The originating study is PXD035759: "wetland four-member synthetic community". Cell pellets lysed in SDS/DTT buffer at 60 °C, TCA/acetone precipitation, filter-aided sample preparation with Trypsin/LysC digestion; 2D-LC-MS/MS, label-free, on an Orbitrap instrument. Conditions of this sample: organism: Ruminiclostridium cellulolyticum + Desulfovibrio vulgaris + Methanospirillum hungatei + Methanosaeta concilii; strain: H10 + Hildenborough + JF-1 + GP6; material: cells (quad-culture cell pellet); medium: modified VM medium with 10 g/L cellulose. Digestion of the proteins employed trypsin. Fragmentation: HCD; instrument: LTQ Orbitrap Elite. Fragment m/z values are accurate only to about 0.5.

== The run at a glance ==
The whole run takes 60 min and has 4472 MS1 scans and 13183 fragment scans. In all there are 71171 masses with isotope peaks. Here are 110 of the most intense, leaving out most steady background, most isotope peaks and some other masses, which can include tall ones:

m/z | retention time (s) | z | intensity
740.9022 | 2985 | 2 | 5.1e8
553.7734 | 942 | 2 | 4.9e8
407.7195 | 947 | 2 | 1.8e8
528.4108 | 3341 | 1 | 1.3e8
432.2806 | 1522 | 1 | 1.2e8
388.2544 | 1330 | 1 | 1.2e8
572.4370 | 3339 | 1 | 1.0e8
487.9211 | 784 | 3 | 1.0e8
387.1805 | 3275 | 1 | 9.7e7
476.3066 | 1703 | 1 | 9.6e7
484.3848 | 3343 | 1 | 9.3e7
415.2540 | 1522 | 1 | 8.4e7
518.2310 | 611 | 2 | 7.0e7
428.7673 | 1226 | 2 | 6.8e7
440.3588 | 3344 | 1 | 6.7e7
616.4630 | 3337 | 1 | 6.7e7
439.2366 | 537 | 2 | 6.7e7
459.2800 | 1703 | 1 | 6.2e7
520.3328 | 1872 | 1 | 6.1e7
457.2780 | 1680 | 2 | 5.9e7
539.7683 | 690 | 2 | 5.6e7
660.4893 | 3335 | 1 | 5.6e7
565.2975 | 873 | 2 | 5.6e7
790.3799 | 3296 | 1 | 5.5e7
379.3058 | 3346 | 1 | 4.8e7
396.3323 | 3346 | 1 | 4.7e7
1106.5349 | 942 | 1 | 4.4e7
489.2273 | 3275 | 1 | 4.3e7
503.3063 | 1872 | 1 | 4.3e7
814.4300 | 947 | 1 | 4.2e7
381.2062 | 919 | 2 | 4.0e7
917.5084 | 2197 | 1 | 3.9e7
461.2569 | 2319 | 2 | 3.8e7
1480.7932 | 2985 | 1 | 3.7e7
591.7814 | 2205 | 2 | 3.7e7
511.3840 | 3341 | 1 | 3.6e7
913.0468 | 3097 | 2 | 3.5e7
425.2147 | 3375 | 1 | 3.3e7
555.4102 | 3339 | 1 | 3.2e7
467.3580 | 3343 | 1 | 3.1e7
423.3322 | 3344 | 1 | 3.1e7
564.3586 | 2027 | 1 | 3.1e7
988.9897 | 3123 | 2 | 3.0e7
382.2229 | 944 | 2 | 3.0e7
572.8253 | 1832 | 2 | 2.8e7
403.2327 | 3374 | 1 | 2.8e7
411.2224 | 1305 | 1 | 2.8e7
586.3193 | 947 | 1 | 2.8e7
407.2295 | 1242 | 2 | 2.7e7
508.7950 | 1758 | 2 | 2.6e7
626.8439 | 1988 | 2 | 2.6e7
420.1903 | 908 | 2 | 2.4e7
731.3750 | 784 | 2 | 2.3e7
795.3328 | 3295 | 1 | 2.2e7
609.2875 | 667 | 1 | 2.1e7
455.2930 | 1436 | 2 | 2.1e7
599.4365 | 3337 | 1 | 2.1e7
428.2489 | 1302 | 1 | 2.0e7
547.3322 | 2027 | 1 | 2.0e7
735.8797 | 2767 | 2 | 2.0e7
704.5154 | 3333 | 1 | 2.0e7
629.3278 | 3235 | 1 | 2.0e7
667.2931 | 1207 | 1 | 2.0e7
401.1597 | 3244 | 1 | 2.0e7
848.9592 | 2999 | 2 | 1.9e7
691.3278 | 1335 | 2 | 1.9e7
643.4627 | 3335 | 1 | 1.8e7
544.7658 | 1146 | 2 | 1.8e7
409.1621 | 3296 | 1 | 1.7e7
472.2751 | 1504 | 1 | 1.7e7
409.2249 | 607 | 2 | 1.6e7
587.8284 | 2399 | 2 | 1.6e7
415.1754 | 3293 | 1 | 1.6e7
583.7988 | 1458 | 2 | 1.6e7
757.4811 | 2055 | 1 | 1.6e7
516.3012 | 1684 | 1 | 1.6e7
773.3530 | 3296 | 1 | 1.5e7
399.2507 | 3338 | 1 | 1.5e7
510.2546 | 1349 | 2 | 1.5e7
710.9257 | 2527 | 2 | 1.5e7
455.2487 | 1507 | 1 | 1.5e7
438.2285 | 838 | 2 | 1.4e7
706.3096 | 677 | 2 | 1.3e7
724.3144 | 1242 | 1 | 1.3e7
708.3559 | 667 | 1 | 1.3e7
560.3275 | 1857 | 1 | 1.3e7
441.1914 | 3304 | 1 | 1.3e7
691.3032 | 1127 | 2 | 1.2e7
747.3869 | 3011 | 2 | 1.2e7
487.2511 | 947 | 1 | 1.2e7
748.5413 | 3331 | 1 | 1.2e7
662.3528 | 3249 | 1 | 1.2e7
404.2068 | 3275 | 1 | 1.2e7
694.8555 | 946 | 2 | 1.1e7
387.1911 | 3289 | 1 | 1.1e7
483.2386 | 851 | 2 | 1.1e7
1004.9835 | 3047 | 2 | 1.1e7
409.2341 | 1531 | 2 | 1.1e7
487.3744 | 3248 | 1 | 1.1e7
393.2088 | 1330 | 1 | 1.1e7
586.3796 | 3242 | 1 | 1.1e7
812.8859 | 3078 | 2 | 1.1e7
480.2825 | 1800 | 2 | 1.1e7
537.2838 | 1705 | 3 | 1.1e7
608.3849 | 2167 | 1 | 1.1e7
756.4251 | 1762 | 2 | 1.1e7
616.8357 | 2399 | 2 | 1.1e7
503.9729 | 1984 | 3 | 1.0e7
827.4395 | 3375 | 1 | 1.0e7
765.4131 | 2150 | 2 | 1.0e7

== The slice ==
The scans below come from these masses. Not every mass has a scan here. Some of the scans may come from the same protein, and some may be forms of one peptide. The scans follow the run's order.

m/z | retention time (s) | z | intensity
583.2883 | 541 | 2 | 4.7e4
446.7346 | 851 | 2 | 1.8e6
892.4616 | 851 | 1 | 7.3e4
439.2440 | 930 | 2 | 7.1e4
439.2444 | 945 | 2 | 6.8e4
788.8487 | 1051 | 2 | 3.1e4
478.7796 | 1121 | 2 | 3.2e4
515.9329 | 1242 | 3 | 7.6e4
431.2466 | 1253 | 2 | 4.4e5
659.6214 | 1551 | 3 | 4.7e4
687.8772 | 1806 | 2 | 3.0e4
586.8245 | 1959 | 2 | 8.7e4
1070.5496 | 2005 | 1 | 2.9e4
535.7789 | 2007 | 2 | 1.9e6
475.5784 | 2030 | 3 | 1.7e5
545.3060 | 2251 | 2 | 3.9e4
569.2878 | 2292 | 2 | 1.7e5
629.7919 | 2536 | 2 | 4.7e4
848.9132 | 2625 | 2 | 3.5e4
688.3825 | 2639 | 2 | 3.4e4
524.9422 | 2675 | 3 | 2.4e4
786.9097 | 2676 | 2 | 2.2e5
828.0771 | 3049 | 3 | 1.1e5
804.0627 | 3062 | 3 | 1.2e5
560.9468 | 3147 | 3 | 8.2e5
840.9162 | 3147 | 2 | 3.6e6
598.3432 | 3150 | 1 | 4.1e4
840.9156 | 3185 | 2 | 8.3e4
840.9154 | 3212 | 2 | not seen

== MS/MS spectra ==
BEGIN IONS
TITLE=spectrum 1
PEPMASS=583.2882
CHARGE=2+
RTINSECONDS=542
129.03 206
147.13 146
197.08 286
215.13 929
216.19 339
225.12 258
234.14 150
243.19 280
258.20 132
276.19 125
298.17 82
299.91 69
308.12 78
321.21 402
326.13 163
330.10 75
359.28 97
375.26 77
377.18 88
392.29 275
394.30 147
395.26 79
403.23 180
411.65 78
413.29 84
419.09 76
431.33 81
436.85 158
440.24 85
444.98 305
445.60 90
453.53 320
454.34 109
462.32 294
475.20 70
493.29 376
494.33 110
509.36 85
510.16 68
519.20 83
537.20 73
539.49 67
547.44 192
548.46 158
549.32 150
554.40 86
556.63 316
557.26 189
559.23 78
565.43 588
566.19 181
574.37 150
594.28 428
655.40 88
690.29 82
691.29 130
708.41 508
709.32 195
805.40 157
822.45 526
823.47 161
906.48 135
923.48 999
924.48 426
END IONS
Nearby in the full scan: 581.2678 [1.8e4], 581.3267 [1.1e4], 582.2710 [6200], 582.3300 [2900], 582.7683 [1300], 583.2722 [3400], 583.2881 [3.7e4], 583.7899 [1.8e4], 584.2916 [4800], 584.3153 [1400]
Peak identities: none made
Best hit: no confident match

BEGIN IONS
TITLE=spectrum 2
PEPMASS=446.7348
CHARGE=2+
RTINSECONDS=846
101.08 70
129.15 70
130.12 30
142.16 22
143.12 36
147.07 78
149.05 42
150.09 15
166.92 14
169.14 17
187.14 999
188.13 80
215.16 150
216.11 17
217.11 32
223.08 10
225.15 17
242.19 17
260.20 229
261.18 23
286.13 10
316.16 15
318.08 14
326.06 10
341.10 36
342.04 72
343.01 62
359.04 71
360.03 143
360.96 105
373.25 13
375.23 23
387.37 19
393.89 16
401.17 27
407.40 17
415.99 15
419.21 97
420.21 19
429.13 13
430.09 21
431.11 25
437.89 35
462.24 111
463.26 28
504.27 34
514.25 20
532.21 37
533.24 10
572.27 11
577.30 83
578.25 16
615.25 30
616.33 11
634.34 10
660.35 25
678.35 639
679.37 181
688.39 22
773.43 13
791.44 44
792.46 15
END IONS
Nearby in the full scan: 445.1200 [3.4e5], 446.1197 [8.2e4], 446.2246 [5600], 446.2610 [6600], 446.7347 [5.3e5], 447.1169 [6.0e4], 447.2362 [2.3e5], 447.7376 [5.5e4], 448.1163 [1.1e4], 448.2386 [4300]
Peak identities: y1 +K (147.07), y2 +L (260.20), y3 +D (375.23), y4 +S (462.24), y5 +D (577.30), y6 +T (678.35), y7 +L (791.44), b2 +TL (215.16), b4 +TD (431.11), y1-H2O (129.15), y6-H2O (660.35), b6-H2O (615.25), a2 (187.14), parent-H2O^2+ (437.89), y4 iso1 (463.26), y5 iso1 (578.25), b6-H2O iso1 (616.33), y6 iso1 (679.37), y7 iso1 (792.46)
Best hit: TLTDSDLK
Reliability: 99%
Source protein: Methyl-accepting chemotaxis sensory transducer (Ccel_2526, B8I689)

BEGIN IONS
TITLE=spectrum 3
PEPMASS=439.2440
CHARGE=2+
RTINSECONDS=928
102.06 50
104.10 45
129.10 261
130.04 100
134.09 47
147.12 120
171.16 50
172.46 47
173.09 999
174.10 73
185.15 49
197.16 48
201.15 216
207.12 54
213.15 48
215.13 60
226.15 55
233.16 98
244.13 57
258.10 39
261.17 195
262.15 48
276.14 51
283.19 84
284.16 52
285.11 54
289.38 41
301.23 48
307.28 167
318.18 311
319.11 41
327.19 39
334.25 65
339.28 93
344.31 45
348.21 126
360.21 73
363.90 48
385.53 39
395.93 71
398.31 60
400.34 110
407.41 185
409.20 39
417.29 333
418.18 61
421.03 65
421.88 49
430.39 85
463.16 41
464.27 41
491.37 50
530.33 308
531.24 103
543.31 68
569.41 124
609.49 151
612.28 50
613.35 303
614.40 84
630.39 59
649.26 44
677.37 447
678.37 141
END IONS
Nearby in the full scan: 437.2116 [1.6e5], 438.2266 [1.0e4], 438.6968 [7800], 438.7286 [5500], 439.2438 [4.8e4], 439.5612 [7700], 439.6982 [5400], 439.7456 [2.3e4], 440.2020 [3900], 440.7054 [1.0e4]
Peak identities: y1 +K (147.12), y2 +N (261.17), y3 +G (318.18), y4 +V (417.29), y5 +I (530.33), y6 +M[Oxidation] (677.37), y6^2+ (339.28), b2 +SL (201.15), b3 +M[Oxidation] (348.21), y1-H2O (129.10), y2-NH3 (244.13), y3-NH3 (301.23), a2 (173.09), parent-H2O^2+ (430.39), y4 iso1 (418.18), y5 iso1 (531.24), y6 iso1 (678.37)
Best hit: SLM[Oxidation]IVGNK
Reliability: 99%
Source protein: Peptidase S74 domain-containing protein (Ccel_1515, B8I241)

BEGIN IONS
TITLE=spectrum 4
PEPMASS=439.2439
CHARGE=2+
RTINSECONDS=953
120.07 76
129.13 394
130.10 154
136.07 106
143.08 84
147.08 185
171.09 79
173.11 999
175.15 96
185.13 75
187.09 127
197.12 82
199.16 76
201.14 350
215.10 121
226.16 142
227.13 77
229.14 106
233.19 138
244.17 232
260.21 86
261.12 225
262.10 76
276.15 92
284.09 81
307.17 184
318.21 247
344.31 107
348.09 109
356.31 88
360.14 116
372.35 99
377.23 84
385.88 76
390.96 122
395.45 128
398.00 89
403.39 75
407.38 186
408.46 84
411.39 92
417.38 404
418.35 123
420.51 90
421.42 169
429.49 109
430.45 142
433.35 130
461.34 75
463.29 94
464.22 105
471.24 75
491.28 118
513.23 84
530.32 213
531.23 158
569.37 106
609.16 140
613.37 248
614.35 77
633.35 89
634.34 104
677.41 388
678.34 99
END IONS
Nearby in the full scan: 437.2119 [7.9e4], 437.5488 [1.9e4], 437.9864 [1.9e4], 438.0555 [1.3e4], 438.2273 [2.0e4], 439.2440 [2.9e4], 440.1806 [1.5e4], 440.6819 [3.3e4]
The same precursor as scan 3 and at about the same time. The peaks in common include that scan's b2, b3, y1, y2, y3, y4, y5 and y6.
Peak identities: y1 +K (147.08), y2 +N (261.12), y3 +G (318.21), y4 +V (417.38), y5 +I (530.32), y6 +M[Oxidation] (677.41), b2 +SL (201.14), b3 +M[Oxidation] (348.09), b4 +I (461.34), y1-H2O (129.13), y2-NH3 (244.17), a2 (173.11), parent-H2O^2+ (430.45), y4 iso1 (418.35), y6 iso1 (678.34)
Best hit: SLM[Oxidation]IVGNK
Reliability: 99%
Source protein: Peptidase S74 domain-containing protein (Ccel_1515, B8I241)

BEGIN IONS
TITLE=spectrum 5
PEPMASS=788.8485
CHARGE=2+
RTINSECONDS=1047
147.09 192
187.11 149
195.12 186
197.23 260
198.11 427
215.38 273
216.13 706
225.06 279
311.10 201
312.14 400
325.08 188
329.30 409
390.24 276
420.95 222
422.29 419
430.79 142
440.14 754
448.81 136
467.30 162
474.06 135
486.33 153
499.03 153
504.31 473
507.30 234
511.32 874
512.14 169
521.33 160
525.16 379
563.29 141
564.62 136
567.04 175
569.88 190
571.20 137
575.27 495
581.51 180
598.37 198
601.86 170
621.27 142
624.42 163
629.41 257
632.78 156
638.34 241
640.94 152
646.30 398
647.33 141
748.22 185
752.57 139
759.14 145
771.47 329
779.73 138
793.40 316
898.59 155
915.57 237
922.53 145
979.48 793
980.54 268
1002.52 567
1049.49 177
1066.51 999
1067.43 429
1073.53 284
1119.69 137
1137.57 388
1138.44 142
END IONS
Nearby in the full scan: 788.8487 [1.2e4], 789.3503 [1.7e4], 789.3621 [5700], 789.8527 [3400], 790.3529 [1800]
Peak identities: y1 +K (147.09), y3 +NE (390.24), y4 +N (504.31), y5 +A (575.27), y6 +A (646.30), y7 +M[Oxidation] (793.40), y8 +E (922.53), y9 +G (979.48), y10 +S (1066.51), y11 +A (1137.57), b2 +[Gln->pyro-Glu]-QI (225.06), b3 +S (312.14), b4 +Q (440.14), b5 +A (511.32), b6 +S (598.37), b10 (1002.52), b11 +A (1073.53), y4-H2O (486.33), y10-NH3 (1049.49), b4-H2O (422.29), b7-NH3 (638.34), a2 (197.23), b5 iso1 (512.14), y6 iso1 (647.33), y9 iso1 (980.54), y10 iso1 (1067.43), y11 iso1 (1138.44)
Best hit: [Gln->pyro-Glu]-QISQASGEM[Oxidation]AANNEK
Reliability: 99%
Source protein: Methyl-accepting chemotaxis sensory transducer (Ccel_2526, B8I689)

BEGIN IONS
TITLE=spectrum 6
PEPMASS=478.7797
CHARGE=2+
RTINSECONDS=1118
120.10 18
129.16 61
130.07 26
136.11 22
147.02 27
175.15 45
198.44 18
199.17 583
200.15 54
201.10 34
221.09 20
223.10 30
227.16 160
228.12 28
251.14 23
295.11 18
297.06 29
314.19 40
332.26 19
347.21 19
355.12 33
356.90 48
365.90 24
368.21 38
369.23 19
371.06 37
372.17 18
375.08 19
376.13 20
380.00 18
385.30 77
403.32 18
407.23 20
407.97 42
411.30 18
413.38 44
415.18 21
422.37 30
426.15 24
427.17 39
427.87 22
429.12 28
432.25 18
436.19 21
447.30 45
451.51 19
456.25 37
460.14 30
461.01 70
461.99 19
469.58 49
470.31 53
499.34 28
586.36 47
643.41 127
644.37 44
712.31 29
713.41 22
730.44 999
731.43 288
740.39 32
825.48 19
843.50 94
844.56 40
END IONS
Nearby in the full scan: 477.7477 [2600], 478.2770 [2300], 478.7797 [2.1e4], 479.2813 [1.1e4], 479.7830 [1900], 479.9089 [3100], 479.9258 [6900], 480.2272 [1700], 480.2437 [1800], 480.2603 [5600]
Peak identities: y1 +R (175.15), y3 +PI (385.30), y4 +N (499.34), y5 +S (586.36), y6 +G (643.41), y7 +S (730.44), y8 +L (843.50), b2 +LL (227.16), b3 +S (314.19), y7-H2O (712.31), a2 (199.17), y6 iso1 (644.37), y7 iso1 (731.43), y8 iso1 (844.56)
Best hit: LLSGSNPIR
Reliability: 99%
Source protein: Peptidase S74 domain-containing protein (Ccel_1515, B8I241)

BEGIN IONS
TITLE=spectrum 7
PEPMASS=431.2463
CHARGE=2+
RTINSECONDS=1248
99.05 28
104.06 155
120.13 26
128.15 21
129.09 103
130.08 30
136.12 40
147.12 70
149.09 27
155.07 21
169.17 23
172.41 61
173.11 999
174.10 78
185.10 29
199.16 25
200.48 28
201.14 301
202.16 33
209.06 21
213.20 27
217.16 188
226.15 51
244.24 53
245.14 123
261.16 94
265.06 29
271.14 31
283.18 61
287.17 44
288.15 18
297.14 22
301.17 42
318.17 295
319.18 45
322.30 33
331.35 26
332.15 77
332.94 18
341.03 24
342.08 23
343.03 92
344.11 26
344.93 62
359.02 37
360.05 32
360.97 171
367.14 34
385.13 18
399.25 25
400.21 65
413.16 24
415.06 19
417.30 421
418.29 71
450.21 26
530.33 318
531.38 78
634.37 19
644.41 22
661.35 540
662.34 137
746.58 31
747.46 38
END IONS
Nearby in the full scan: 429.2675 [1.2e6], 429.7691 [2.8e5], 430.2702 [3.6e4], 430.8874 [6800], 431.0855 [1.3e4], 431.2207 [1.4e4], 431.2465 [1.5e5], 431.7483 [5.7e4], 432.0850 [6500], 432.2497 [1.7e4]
Compared with scan 4, this peptide measures about 16.00 Da lighter. Shared peaks include scan 4's b2, y1, y2, y3, y4 and y5. Shifted by that mass: that scan's b3 to 332.15, y6 to 661.35.
Peak identities: y1 +K (147.12), y2 +N (261.16), y3 +G (318.17), y4 +V (417.30), y5 +I (530.33), y6 +M (661.35), b2 +SL (201.14), b3 +M (332.15), y1-H2O (129.09), y3-NH3 (301.17), y4-H2O (399.25), y4-NH3 (400.21), a2 (173.11), immonium M (104.06), y4 iso1 (418.29), y5 iso1 (531.38), y6 iso1 (662.34)
Best hit: SLMIVGNK
Reliability: 99%
Source protein: Peptidase S74 domain-containing protein (Ccel_1515, B8I241)

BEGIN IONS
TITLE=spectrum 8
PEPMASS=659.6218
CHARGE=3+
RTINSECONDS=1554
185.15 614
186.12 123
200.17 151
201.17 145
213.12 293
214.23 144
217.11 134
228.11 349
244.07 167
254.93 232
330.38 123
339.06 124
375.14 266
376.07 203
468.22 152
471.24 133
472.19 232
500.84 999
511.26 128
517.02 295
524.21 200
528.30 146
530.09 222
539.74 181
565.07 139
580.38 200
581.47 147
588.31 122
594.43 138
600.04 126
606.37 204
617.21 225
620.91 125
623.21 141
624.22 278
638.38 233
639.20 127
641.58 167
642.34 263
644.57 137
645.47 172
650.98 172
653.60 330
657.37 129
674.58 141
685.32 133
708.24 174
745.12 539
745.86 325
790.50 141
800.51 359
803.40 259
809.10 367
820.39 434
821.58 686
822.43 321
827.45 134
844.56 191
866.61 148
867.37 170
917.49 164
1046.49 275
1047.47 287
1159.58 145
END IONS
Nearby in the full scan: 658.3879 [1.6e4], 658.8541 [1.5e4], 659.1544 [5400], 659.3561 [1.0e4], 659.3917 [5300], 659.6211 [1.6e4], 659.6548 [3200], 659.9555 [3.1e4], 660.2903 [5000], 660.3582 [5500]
Peak identities: y4 (530.09), y5 +S (617.21), y7 +SV (803.40), y9 +NE (1046.49), y9^2+ (524.21), y10 +I (1159.58), y10^2+ (580.38), y13^2+ +AEE (745.12), y14^2+ +Q (809.10), y14^3+ (539.74), y15^2+ +D (866.61), y2-H2O (244.07), y3-H2O (375.14), b3-H2O (228.11), b5-H2O (471.24), b5-NH3 (472.19), parent-H2O^3+ (653.60)
Best hit: GSTDQAEEINESVSHMDK
Reliability: 99%
Source protein: Methyl-accepting chemotaxis sensory transducer (Ccel_3226, B8I0W0)

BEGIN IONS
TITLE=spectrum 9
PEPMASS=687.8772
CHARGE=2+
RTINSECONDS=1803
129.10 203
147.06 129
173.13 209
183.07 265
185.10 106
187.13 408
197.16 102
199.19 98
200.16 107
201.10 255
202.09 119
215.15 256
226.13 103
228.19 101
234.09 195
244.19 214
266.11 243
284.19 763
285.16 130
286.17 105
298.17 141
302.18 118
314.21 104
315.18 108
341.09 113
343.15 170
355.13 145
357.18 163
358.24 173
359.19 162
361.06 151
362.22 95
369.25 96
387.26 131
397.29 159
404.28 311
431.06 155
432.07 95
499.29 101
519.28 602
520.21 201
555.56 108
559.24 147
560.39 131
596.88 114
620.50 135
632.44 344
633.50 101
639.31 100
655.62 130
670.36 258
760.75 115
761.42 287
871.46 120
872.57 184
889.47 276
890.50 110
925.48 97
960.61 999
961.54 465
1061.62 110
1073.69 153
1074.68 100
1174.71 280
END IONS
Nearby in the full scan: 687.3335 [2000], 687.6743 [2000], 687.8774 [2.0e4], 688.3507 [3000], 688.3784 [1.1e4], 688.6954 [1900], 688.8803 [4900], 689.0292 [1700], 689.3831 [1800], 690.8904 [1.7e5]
Peak identities: y1 +K (147.06), y2 +S (234.09), y4 +GL (404.28), y5 +N[Deamidated] (519.28), y6 +I (632.44), y7 +E (761.42), y8 +Q (889.47), y9 +A (960.61), y10 +I (1073.69), y11 +T (1174.71), b2 +VT (201.10), b3 +T (302.18), y1-H2O (129.10), y8-H2O (871.46), b2-H2O (183.07), b3-H2O (284.19), b4-H2O (397.29), a2 (173.13), a4 or y4-NH3 (387.26), y5 iso1 (520.21), y6 iso1 (633.50), y8 iso1 (890.50), y9 iso1 (961.54), y10 iso1 (1074.68)
Best hit: VTTIAQEIN[Deamidated]GLSK
Reliability: 99%
Source protein: Methyl-accepting chemotaxis sensory transducer (Ccel_3226, B8I0W0)

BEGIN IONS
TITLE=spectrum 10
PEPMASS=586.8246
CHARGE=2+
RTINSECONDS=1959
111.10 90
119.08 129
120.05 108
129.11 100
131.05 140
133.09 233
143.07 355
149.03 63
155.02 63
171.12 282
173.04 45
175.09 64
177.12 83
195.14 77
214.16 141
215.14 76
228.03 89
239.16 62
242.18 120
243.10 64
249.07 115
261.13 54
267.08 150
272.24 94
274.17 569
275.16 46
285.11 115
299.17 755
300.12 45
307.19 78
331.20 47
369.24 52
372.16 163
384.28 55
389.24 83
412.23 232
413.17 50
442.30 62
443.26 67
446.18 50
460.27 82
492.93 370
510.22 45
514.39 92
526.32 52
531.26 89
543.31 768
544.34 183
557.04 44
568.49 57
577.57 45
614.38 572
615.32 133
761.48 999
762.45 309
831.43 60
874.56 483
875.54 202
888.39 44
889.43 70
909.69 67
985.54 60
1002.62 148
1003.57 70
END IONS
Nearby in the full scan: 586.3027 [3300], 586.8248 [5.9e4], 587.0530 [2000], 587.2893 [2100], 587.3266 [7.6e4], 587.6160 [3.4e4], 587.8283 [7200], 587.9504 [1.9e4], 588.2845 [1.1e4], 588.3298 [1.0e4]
Peak identities: y1 +R (175.09), y2 +V (274.17), y3 +D (389.24), y4 +G (446.18), y5 +P (543.31), y5^2+ (272.24), y6 +A (614.38), y7 +F (761.48), y8 +L (874.56), y9 +Q (1002.62), b2 +AV (171.12), b3 +Q (299.17), b4 +L (412.23), y3-NH3 (372.16), y5-NH3 (526.32), y9-NH3 (985.54), y9-H2O^2+ (492.93), a2 (143.07), a4 (384.28), immonium F (120.05), b4 iso1 (413.17), y5 iso1 (544.34), y6 iso1 (615.32), y7 iso1 (762.45), y8 iso1 (875.54), y9 iso1 (1003.57)
Best hit: AVQLFAPGDVR
Reliability: 99%
Source protein: Alcohol dehydrogenase GroES domain protein (Ccel_1029, B8I9D1)

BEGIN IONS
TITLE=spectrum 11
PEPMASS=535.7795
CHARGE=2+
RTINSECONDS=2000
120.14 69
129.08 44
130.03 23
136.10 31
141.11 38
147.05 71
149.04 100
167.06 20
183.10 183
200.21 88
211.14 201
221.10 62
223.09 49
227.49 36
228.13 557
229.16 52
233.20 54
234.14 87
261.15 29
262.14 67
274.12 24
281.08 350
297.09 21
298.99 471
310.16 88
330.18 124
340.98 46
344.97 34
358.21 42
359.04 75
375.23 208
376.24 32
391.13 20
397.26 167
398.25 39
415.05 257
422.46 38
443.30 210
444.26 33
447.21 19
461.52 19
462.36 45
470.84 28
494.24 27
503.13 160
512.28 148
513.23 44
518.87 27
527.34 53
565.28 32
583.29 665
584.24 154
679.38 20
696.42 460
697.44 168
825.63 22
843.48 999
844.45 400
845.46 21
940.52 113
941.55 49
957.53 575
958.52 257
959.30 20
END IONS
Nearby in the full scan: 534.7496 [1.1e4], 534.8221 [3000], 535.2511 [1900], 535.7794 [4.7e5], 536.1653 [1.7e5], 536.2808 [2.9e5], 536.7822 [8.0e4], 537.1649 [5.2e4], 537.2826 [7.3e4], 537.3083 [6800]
Peak identities: y1 +K (147.05), y2 +Y (310.16), y3 +S (397.26), y4 +D (512.28), y5 +A (583.29), y6 +L (696.42), y7 +F (843.48), y8 +N (957.53), b2 +IN (228.13), b3 +F (375.23), y1-H2O (129.08), y4-H2O (494.24), y5-H2O (565.28), y6-NH3 (679.38), y8-NH3 (940.52), b2-NH3 (211.14), b3-NH3 (358.21), a2 (200.21), immonium F (120.14), immonium Y (136.10), b3 iso1 (376.24), y3 iso1 (398.25), y4 iso1 (513.23), y5 iso1 (584.24), y6 iso1 (697.44), y7 iso1 (844.45), y8-NH3 iso1 (941.55), y8 iso1 (958.52)
Best hit: INFLADSYK
Reliability: 99%
Source protein: Methyl-accepting chemotaxis sensory transducer (Ccel_3226, B8I0W0)

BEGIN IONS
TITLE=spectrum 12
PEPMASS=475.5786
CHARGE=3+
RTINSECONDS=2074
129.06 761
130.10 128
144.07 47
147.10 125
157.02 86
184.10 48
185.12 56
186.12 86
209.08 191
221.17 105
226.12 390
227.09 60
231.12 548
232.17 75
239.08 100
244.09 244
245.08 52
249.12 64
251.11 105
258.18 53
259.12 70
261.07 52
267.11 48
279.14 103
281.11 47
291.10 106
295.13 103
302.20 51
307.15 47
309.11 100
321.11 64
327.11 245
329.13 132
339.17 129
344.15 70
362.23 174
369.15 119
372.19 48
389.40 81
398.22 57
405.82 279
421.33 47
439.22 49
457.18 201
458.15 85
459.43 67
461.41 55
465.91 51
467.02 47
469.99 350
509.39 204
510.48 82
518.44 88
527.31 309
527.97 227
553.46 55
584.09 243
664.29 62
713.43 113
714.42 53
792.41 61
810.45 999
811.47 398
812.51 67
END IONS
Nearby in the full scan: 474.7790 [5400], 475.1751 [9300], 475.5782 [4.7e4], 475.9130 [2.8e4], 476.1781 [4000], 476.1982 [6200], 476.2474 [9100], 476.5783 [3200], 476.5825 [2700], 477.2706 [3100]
Peak identities: none made
Best hit: no confident match

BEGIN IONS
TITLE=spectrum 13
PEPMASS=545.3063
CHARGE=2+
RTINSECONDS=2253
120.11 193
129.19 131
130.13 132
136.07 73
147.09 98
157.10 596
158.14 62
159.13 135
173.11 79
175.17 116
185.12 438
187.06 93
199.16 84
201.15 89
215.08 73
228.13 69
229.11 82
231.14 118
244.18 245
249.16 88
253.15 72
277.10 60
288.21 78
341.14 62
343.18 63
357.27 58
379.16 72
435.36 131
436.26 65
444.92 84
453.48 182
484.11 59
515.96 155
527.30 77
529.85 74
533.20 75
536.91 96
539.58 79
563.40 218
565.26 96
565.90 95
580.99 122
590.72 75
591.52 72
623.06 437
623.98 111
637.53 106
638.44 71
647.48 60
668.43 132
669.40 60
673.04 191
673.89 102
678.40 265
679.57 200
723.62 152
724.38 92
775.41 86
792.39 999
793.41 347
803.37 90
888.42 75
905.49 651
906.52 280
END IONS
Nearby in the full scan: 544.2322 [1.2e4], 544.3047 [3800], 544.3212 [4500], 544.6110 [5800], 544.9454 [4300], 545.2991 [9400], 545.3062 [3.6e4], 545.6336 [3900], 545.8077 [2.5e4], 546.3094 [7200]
Peak identities: y1 +R (175.17), y2 +L (288.21), y3 +F (435.36), y4 +Q (563.40), y5 +D (678.40), y6 +N (792.39), y7 +I (905.49), y7^2+ (453.48), b2 +AL (185.12), b5 +IND (527.30), y6-NH3 (775.41), y7-NH3 (888.42), a2 (157.10), immonium F (120.11), y6 iso1 (793.41), y7 iso1 (906.52)
Best hit: ALINDQFLR
Reliability: 99%
Source protein: DEAD/DEAH box helicase domain protein (Ccel_0964, B8I966)

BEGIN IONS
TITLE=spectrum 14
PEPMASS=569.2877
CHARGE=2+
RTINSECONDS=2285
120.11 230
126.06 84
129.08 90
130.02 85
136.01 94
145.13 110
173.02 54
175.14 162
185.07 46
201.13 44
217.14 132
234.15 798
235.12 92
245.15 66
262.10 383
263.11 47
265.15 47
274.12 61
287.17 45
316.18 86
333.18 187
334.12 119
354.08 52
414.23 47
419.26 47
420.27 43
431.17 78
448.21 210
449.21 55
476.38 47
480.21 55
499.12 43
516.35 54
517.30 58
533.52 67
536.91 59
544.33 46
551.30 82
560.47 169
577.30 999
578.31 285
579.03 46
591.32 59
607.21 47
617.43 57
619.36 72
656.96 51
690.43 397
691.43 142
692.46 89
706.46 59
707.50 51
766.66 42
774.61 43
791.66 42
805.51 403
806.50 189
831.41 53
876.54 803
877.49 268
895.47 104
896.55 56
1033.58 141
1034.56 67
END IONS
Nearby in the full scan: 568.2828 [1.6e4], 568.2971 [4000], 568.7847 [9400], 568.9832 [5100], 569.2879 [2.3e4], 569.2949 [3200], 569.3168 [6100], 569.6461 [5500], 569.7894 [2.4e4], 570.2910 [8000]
Peak identities: y1 +R (175.14), y4 +FSA (480.21), y5 +P (577.30), y6 +I (690.43), y7 +D (805.51), y8 +A (876.54), b2 +NF (262.10), b4 +AD (448.21), b2-NH3 (245.15), b4-NH3 (431.17), b5-NH3 (544.33), a2 (234.15), b3-NH3 or y3-NH3 (316.18), b3 or y3 (333.18), parent-H2O^2+ (560.47), immonium F (120.11), b4 iso1 (449.21), y5 iso1 (578.31), y6 iso1 (691.43), y7 iso1 (806.50), y8 iso1 (877.49)
Best hit: NFADIPFSAR
Reliability: 99%
Source protein: Protein-arginine kinase (mcsB, B8I5P6)

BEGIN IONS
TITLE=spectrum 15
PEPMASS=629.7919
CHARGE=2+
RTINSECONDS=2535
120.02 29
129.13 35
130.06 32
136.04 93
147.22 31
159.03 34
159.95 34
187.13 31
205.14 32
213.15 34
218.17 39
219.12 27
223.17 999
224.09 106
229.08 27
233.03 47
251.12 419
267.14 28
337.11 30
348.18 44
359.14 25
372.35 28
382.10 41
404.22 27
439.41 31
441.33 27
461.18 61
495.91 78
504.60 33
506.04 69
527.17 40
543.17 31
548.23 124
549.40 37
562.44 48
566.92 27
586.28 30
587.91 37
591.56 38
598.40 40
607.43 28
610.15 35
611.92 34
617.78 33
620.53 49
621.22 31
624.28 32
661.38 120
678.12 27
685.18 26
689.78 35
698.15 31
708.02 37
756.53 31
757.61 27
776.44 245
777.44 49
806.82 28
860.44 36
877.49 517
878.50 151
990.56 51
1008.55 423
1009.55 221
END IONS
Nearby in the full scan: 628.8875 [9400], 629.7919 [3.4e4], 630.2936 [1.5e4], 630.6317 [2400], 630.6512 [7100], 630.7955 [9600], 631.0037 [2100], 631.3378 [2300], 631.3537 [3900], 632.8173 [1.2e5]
Peak identities: y1 +K (147.22), y2 +A (218.17), y3 +W (404.22), y4 +G (461.18), y5 +S (548.23), y6 +L (661.38), y7 +D (776.44), y8 +T (877.49), y9 +M (1008.55), y10^2+ +Y (586.28), b2 +SY (251.12), b3 +M (382.10), y1-H2O (129.13), y8-NH3 (860.44), y9-H2O (990.56), b2-H2O (233.03), a2 (223.17), immonium Y (136.04), immonium W (159.03), y5 iso1 (549.40), y7 iso1 (777.44), y8 iso1 (878.50), y9 iso1 (1009.55)
Best hit: SYMTDLSGWAK
Reliability: 99%
Source protein: Carboxyl-terminal protease (Ccel_0290, B8I597)

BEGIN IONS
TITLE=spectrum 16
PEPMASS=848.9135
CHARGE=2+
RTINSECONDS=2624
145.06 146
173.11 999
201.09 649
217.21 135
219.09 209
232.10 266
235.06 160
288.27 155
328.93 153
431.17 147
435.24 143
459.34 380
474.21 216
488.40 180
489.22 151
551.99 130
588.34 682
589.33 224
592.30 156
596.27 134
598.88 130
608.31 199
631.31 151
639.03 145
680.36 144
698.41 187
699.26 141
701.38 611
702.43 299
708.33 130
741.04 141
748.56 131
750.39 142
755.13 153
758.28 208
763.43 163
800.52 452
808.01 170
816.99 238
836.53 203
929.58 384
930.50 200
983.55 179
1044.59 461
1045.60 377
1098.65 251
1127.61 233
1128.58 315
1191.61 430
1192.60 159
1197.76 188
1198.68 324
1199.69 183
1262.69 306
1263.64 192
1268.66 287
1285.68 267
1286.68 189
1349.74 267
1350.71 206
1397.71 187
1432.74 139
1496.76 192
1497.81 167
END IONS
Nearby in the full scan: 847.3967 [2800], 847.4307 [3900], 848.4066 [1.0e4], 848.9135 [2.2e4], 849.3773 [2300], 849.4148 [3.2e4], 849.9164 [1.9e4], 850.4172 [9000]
Peak identities: y2 +GR (232.10), y4 +NI (459.34), y5 +E (588.34), y6 +I (701.38), y7 +V (800.52), y8 +E (929.58), y9 +D (1044.59), y10 +M[Oxidation] (1191.61), y10^2+ (596.27), y11 +A (1262.69), y12 +S (1349.74), y13 +F (1496.76), b2 +TV (201.09), b4 +FS (435.24), b5-H2O (488.40), b7-H2O (750.39), a2 (173.11), y5 iso1 (589.33), y6 iso1 (702.43), y8 iso1 (930.50), y9 iso1 (1045.60), y10 iso1 (1192.60), y11 iso1 (1263.64), y12 iso1 (1350.71), y13 iso1 (1497.81)
Best hit: TVFSAM[Oxidation]DEVIENIGR
Reliability: 99%
Source protein: Methyl-accepting chemotaxis sensory transducer (Ccel_3226, B8I0W0)

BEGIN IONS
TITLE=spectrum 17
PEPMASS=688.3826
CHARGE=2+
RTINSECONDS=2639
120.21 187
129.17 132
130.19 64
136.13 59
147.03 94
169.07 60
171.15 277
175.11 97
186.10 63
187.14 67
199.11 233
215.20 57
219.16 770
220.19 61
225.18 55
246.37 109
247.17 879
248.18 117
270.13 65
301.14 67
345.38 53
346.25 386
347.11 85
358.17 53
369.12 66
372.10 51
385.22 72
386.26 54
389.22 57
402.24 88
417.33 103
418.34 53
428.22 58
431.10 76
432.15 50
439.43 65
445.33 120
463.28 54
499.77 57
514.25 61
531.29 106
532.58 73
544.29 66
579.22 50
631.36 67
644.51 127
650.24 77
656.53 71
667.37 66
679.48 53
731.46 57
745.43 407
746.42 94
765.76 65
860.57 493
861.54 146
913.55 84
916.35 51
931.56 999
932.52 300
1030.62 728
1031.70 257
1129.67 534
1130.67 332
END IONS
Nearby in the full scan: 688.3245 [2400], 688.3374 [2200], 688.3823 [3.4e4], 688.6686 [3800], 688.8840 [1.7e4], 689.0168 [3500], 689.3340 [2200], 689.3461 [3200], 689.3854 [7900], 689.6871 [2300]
Peak identities: y1 +R (175.11), y3 +NI (402.24), y4 +E (531.29), y5 +L (644.51), y6 +T (745.43), y7 +D (860.57), y8 +A (931.56), y9 +V (1030.62), y10 +V (1129.67), b2 +FV (247.17), b3 +V (346.25), b4 +V (445.33), b6 +AD (631.36), y3-NH3 (385.22), y4-NH3 (514.25), y8-H2O (913.55), a2 (219.16), a4 (417.33), parent-H2O^2+ (679.48), y6 iso1 (746.42), y7 iso1 (861.54), y8 iso1 (932.52), y9 iso1 (1031.70), y10 iso1 (1130.67)
Best hit: FVVVADTLENIR
Reliability: 99%
Source protein: Uncharacterized protein (Ccel_3303, B8I136)

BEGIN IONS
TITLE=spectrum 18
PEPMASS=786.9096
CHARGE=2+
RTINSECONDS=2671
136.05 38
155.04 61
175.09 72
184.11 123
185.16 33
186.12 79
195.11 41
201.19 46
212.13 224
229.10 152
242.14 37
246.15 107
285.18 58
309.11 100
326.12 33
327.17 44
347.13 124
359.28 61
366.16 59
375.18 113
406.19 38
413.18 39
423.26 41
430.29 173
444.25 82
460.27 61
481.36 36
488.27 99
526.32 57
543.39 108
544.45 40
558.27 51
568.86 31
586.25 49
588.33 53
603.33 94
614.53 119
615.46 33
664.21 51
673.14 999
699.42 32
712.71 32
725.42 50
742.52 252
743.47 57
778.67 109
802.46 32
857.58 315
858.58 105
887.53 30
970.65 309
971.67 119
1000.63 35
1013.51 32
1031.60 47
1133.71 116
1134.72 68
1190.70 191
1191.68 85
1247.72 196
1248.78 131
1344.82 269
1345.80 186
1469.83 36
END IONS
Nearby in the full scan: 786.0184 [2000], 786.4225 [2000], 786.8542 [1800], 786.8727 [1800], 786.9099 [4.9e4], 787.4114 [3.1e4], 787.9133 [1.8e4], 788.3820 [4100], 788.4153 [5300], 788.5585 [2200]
Peak identities: y1 +R (175.09), y2 +A (246.15), y3 +I (359.28), y4 +A (430.29), y5 +I (543.39), y6 +A (614.53), y7 +Q (742.52), y8 +D (857.58), y9 +L (970.65), y10 +Y (1133.71), y11 +G (1190.70), y12 +G (1247.72), y13 +P (1344.82), y13^2+ (673.14), b2 +NN (229.10), b3 +P (326.12), b6 +GGY (603.33), y5-NH3 (526.32), y7-NH3 (725.42), b2-NH3 (212.13), b3-NH3 (309.11), b4-NH3 (366.16), b5-NH3 (423.26), b6-NH3 (586.25), b7-NH3 (699.42), b10-NH3 (1013.51), a2 (201.19), immonium Y (136.05), y5 iso1 (544.45), y6 iso1 (615.46), y7 iso1 (743.47), y8 iso1 (858.58), y9 iso1 (971.67), y10 iso1 (1134.72), y11 iso1 (1191.68), y12 iso1 (1248.78), y13 iso1 (1345.80)
Best hit: NNPGGYLDQAIAIAR
Reliability: 99%
Source protein: Carboxyl-terminal protease (Ccel_0290, B8I597)

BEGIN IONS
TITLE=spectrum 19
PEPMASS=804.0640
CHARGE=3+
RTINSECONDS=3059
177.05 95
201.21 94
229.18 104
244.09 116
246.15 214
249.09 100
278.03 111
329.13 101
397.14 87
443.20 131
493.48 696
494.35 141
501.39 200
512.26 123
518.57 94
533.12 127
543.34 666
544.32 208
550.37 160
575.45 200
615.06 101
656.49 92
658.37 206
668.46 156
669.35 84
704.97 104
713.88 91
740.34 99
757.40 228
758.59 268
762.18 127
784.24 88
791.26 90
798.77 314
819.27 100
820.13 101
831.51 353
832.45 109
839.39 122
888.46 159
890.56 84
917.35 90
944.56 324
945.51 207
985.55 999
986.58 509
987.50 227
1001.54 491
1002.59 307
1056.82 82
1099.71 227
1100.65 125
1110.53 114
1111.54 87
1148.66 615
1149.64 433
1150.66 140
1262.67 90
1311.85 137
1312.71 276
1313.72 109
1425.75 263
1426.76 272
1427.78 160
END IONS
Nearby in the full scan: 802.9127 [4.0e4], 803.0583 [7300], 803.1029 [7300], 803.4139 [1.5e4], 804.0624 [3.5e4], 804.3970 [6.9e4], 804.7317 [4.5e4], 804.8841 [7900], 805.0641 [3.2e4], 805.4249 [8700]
Peak identities: y2 +VK (246.15), y5 +PAE (543.34), y6 +D (658.37), y7 +V (757.40), y8 +M (888.46), y9 +P (985.55), y9^2+ (493.48), y10 +N (1099.71), y10^2+ (550.37), y11 +Y (1262.67), b3 +DGR (329.13), b6 +PLE (668.46), b7 +Y (831.51), b8 +I (944.56), b9 +G (1001.54), b9^2+ (501.39), b10 +F (1148.66), b11^2+ +Y (656.49), b12 +N (1425.75), b13^2+ +P (762.18), y2-NH3 (229.18), y5 iso1 (544.32), b6 iso1 (669.35), b7 iso1 (832.45), b8 iso1 (945.51), y9 iso1 (986.58), b9 iso1 (1002.59), y10 iso1 (1100.65), b10 iso1 (1149.64), b12 iso1 (1426.76)
Best hit: DGRPLEYIGFYNPMVDPAEVK
Reliability: 99%
Source protein: Small ribosomal subunit protein bS16 (rpsP, P62229, Nitratidesulfovibrio vulgaris)

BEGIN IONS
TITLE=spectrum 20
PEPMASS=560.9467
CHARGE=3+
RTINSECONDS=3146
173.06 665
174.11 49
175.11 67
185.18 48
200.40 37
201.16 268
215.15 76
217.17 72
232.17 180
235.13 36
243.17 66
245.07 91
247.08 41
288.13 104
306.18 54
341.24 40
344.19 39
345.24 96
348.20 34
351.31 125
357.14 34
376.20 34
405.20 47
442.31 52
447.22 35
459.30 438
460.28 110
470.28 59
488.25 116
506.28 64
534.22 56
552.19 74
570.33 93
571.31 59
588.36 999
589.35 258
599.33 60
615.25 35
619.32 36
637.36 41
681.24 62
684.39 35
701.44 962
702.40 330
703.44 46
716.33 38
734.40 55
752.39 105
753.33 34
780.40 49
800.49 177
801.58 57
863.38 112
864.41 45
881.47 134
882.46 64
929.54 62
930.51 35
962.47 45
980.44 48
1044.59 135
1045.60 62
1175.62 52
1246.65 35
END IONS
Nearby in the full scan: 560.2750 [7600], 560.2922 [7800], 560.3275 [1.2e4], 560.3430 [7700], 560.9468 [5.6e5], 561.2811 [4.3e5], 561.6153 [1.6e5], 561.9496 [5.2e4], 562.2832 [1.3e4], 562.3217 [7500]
Compared with scan 16, the neutral mass is about 15.99 Da lighter. Shared peaks include that scan's b2, y2, y4, y5, y6, y7, y8 and y9. Moved by the same mass: scan 16's y10 to 1175.62, y11 to 1246.65.
Peak identities: y1 +R (175.11), y2 +G (232.17), y3 +I (345.24), y4 +N (459.30), y5 +E (588.36), y6 +I (701.44), y6^2+ (351.31), y7 +V (800.49), y8 +E (929.54), y9 +D (1044.59), y10 +M (1175.62), y11 +A (1246.65), b2 +TV (201.16), b3 +F (348.20), b5 +SA (506.28), b6 +M (637.36), b7 +D (752.39), b8 +E (881.47), b9 +V (980.44), y2-NH3 (215.15), y4-NH3 (442.31), y5-H2O (570.33), y6-NH3 (684.39), b5-H2O (488.25), b6-H2O (619.32), b7-H2O (734.40), b8-H2O (863.38), b9-H2O (962.47), b13-H2O^2+ (716.33), a2 or y3^2+ (173.06), y4 iso1 (460.28), y5 iso1 (589.35), y6 iso1 (702.40), b7 iso1 (753.33), y7 iso1 (801.58), b8-H2O iso1 (864.41), b8 iso1 (882.46), y8 iso1 (930.51), y9 iso1 (1045.60)
Best hit: TVFSAMDEVIENIGR
Reliability: 99%
Source protein: Methyl-accepting chemotaxis sensory transducer (Ccel_3226, B8I0W0)

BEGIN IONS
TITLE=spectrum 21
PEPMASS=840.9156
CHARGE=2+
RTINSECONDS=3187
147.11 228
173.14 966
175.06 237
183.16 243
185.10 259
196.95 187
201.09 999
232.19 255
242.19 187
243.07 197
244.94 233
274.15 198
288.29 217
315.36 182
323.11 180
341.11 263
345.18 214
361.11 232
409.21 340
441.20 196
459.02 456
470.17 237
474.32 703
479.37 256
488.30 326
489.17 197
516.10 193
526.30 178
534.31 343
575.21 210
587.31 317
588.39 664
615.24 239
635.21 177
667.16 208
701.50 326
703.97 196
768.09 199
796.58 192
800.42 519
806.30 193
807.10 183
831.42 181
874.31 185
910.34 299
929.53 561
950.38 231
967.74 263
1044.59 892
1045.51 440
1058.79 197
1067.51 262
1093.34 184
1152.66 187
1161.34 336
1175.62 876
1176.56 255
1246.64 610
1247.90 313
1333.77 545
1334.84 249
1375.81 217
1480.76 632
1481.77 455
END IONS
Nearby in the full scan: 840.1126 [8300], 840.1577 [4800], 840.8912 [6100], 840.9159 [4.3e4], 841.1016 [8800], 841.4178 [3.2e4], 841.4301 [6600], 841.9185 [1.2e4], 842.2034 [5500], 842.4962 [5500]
Same neutral mass as scan 20, at another charge. The peaks in common include that scan's y3, y5, y6, y7, y8, y9, y10 and y11.
Peak identities: y1 +R (175.06), y2 +G (232.19), y3 +I (345.18), y5 +EN (588.39), y6 +I (701.50), y7 +V (800.42), y8 +E (929.53), y9 +D (1044.59), y10 +M (1175.62), y11 +A (1246.64), y12 +S (1333.77), y13 +F (1480.76), b2 +TV (201.09), y4-H2O (441.20), b2-H2O (183.16), b5-H2O (488.30), a2 (173.14), y9 iso1 (1045.51), y10 iso1 (1176.56), y12 iso1 (1334.84), y13 iso1 (1481.77)
Best hit: TVFSAMDEVIENIGR
Reliability: 99%
Source protein: Methyl-accepting chemotaxis sensory transducer (Ccel_3226, B8I0W0)

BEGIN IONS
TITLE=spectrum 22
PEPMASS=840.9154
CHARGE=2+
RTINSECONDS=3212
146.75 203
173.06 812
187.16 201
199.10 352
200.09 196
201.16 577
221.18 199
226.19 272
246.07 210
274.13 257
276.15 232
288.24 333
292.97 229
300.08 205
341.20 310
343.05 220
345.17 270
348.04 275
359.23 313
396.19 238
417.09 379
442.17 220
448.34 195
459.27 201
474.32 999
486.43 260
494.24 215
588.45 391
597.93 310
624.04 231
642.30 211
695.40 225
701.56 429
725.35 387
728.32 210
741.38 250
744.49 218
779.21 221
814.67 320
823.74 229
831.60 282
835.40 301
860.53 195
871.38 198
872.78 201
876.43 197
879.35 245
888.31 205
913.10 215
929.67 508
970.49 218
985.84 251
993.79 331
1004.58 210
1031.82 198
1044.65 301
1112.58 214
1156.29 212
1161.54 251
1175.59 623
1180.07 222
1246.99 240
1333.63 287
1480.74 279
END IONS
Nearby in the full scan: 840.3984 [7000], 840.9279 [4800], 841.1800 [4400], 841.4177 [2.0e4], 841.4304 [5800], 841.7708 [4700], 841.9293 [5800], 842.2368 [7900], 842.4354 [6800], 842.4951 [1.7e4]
The same precursor as scan 21 and at about the same time. The peaks in common include scan 21's b2, y3, y6, y8, y9, y10, y12 and y13.
Peak identities: y3 +IGR (345.17), y4 +N (459.27), y6 +IE (701.56), y8 +EV (929.67), y9 +D (1044.65), y10 +M (1175.59), y11^2+ +A (624.04), y12 +S (1333.63), y13 +F (1480.74), b2 +TV (201.16), b3 +F (348.04), y4-NH3 (442.17), a2 (173.06), y5 or y10^2+ (588.45)
Best hit: TVFSAMDEVIENIGR
Reliability: 99%
Source protein: Methyl-accepting chemotaxis sensory transducer (Ccel_3226, B8I0W0)

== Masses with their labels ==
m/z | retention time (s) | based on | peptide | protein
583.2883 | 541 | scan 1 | unassigned | -
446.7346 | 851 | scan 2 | TLTDSDLK | Methyl-accepting chemotaxis sensory transducer (B8I689)
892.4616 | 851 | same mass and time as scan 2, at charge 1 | TLTDSDLK | Methyl-accepting chemotaxis sensory transducer (B8I689)
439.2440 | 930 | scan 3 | SLM[Oxidation]IVGNK | Peptidase S74 domain-containing protein (B8I241)
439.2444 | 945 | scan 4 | SLM[Oxidation]IVGNK | Peptidase S74 domain-containing protein (B8I241)
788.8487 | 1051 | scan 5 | [Gln->pyro-Glu]-QISQASGEM[Oxidation]AANNEK | Methyl-accepting chemotaxis sensory transducer (B8I689)
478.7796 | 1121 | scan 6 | LLSGSNPIR | Peptidase S74 domain-containing protein (B8I241)
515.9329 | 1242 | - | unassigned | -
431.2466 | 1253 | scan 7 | SLMIVGNK | Peptidase S74 domain-containing protein (B8I241)
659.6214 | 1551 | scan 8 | GSTDQAEEINESVSHMDK | Methyl-accepting chemotaxis sensory transducer (B8I0W0)
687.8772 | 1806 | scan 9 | VTTIAQEIN[Deamidated]GLSK | Methyl-accepting chemotaxis sensory transducer (B8I0W0)
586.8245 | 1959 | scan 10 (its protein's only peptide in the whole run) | AVQLFAPGDVR | Alcohol dehydrogenase GroES domain protein (B8I9D1) (rests on one peptide)
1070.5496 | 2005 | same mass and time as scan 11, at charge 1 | INFLADSYK | Methyl-accepting chemotaxis sensory transducer (B8I0W0)
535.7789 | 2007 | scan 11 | INFLADSYK | Methyl-accepting chemotaxis sensory transducer (B8I0W0)
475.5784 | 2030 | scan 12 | unassigned | -
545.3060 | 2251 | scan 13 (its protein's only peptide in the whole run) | ALINDQFLR | DEAD/DEAH box helicase domain protein (B8I966) (rests on one peptide)
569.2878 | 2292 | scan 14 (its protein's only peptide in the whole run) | NFADIPFSAR | mcsB (rests on one peptide)
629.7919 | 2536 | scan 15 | SYMTDLSGWAK | Carboxyl-terminal protease (B8I597)
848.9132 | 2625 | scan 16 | TVFSAM[Oxidation]DEVIENIGR | Methyl-accepting chemotaxis sensory transducer (B8I0W0)
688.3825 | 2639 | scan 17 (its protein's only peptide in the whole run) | FVVVADTLENIR | Uncharacterized protein (B8I136) (rests on one peptide)
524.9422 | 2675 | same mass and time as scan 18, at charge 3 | NNPGGYLDQAIAIAR | Carboxyl-terminal protease (B8I597)
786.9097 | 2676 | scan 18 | NNPGGYLDQAIAIAR | Carboxyl-terminal protease (B8I597)
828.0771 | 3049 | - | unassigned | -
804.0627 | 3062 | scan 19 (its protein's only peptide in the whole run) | DGRPLEYIGFYNPMVDPAEVK | rpsP (rests on one peptide)
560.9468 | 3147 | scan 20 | TVFSAMDEVIENIGR | Methyl-accepting chemotaxis sensory transducer (B8I0W0)
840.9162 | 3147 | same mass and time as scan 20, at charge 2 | TVFSAMDEVIENIGR | Methyl-accepting chemotaxis sensory transducer (B8I0W0)
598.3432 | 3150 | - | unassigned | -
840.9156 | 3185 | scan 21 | TVFSAMDEVIENIGR | Methyl-accepting chemotaxis sensory transducer (B8I0W0)
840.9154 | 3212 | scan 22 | TVFSAMDEVIENIGR | Methyl-accepting chemotaxis sensory transducer (B8I0W0)

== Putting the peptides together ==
- Scans 2 and 5: 2 peptides of Methyl-accepting chemotaxis sensory transducer (Ccel_2526, B8I689). These scans cover residues 93-100 and 410-424 of its 680 residues.
- Scans 3, 4, 6 and 7: 2 peptides of Peptidase S74 domain-containing protein (Ccel_1515, B8I241). These scans cover residues 627-635 and 662-669 of its 873 residues.
- Scans 8, 9, 11, 16, 20, 21 and 22: 4 peptides of Methyl-accepting chemotaxis sensory transducer (Ccel_3226, B8I0W0). These scans cover residues 242-250, 466-483, 498-510 and 644-658 of its 732 residues.
- Scans 15 and 18: 2 peptides of Carboxyl-terminal protease (Ccel_0290, B8I597). These scans cover residues 229-243 and 346-356 of its 488 residues.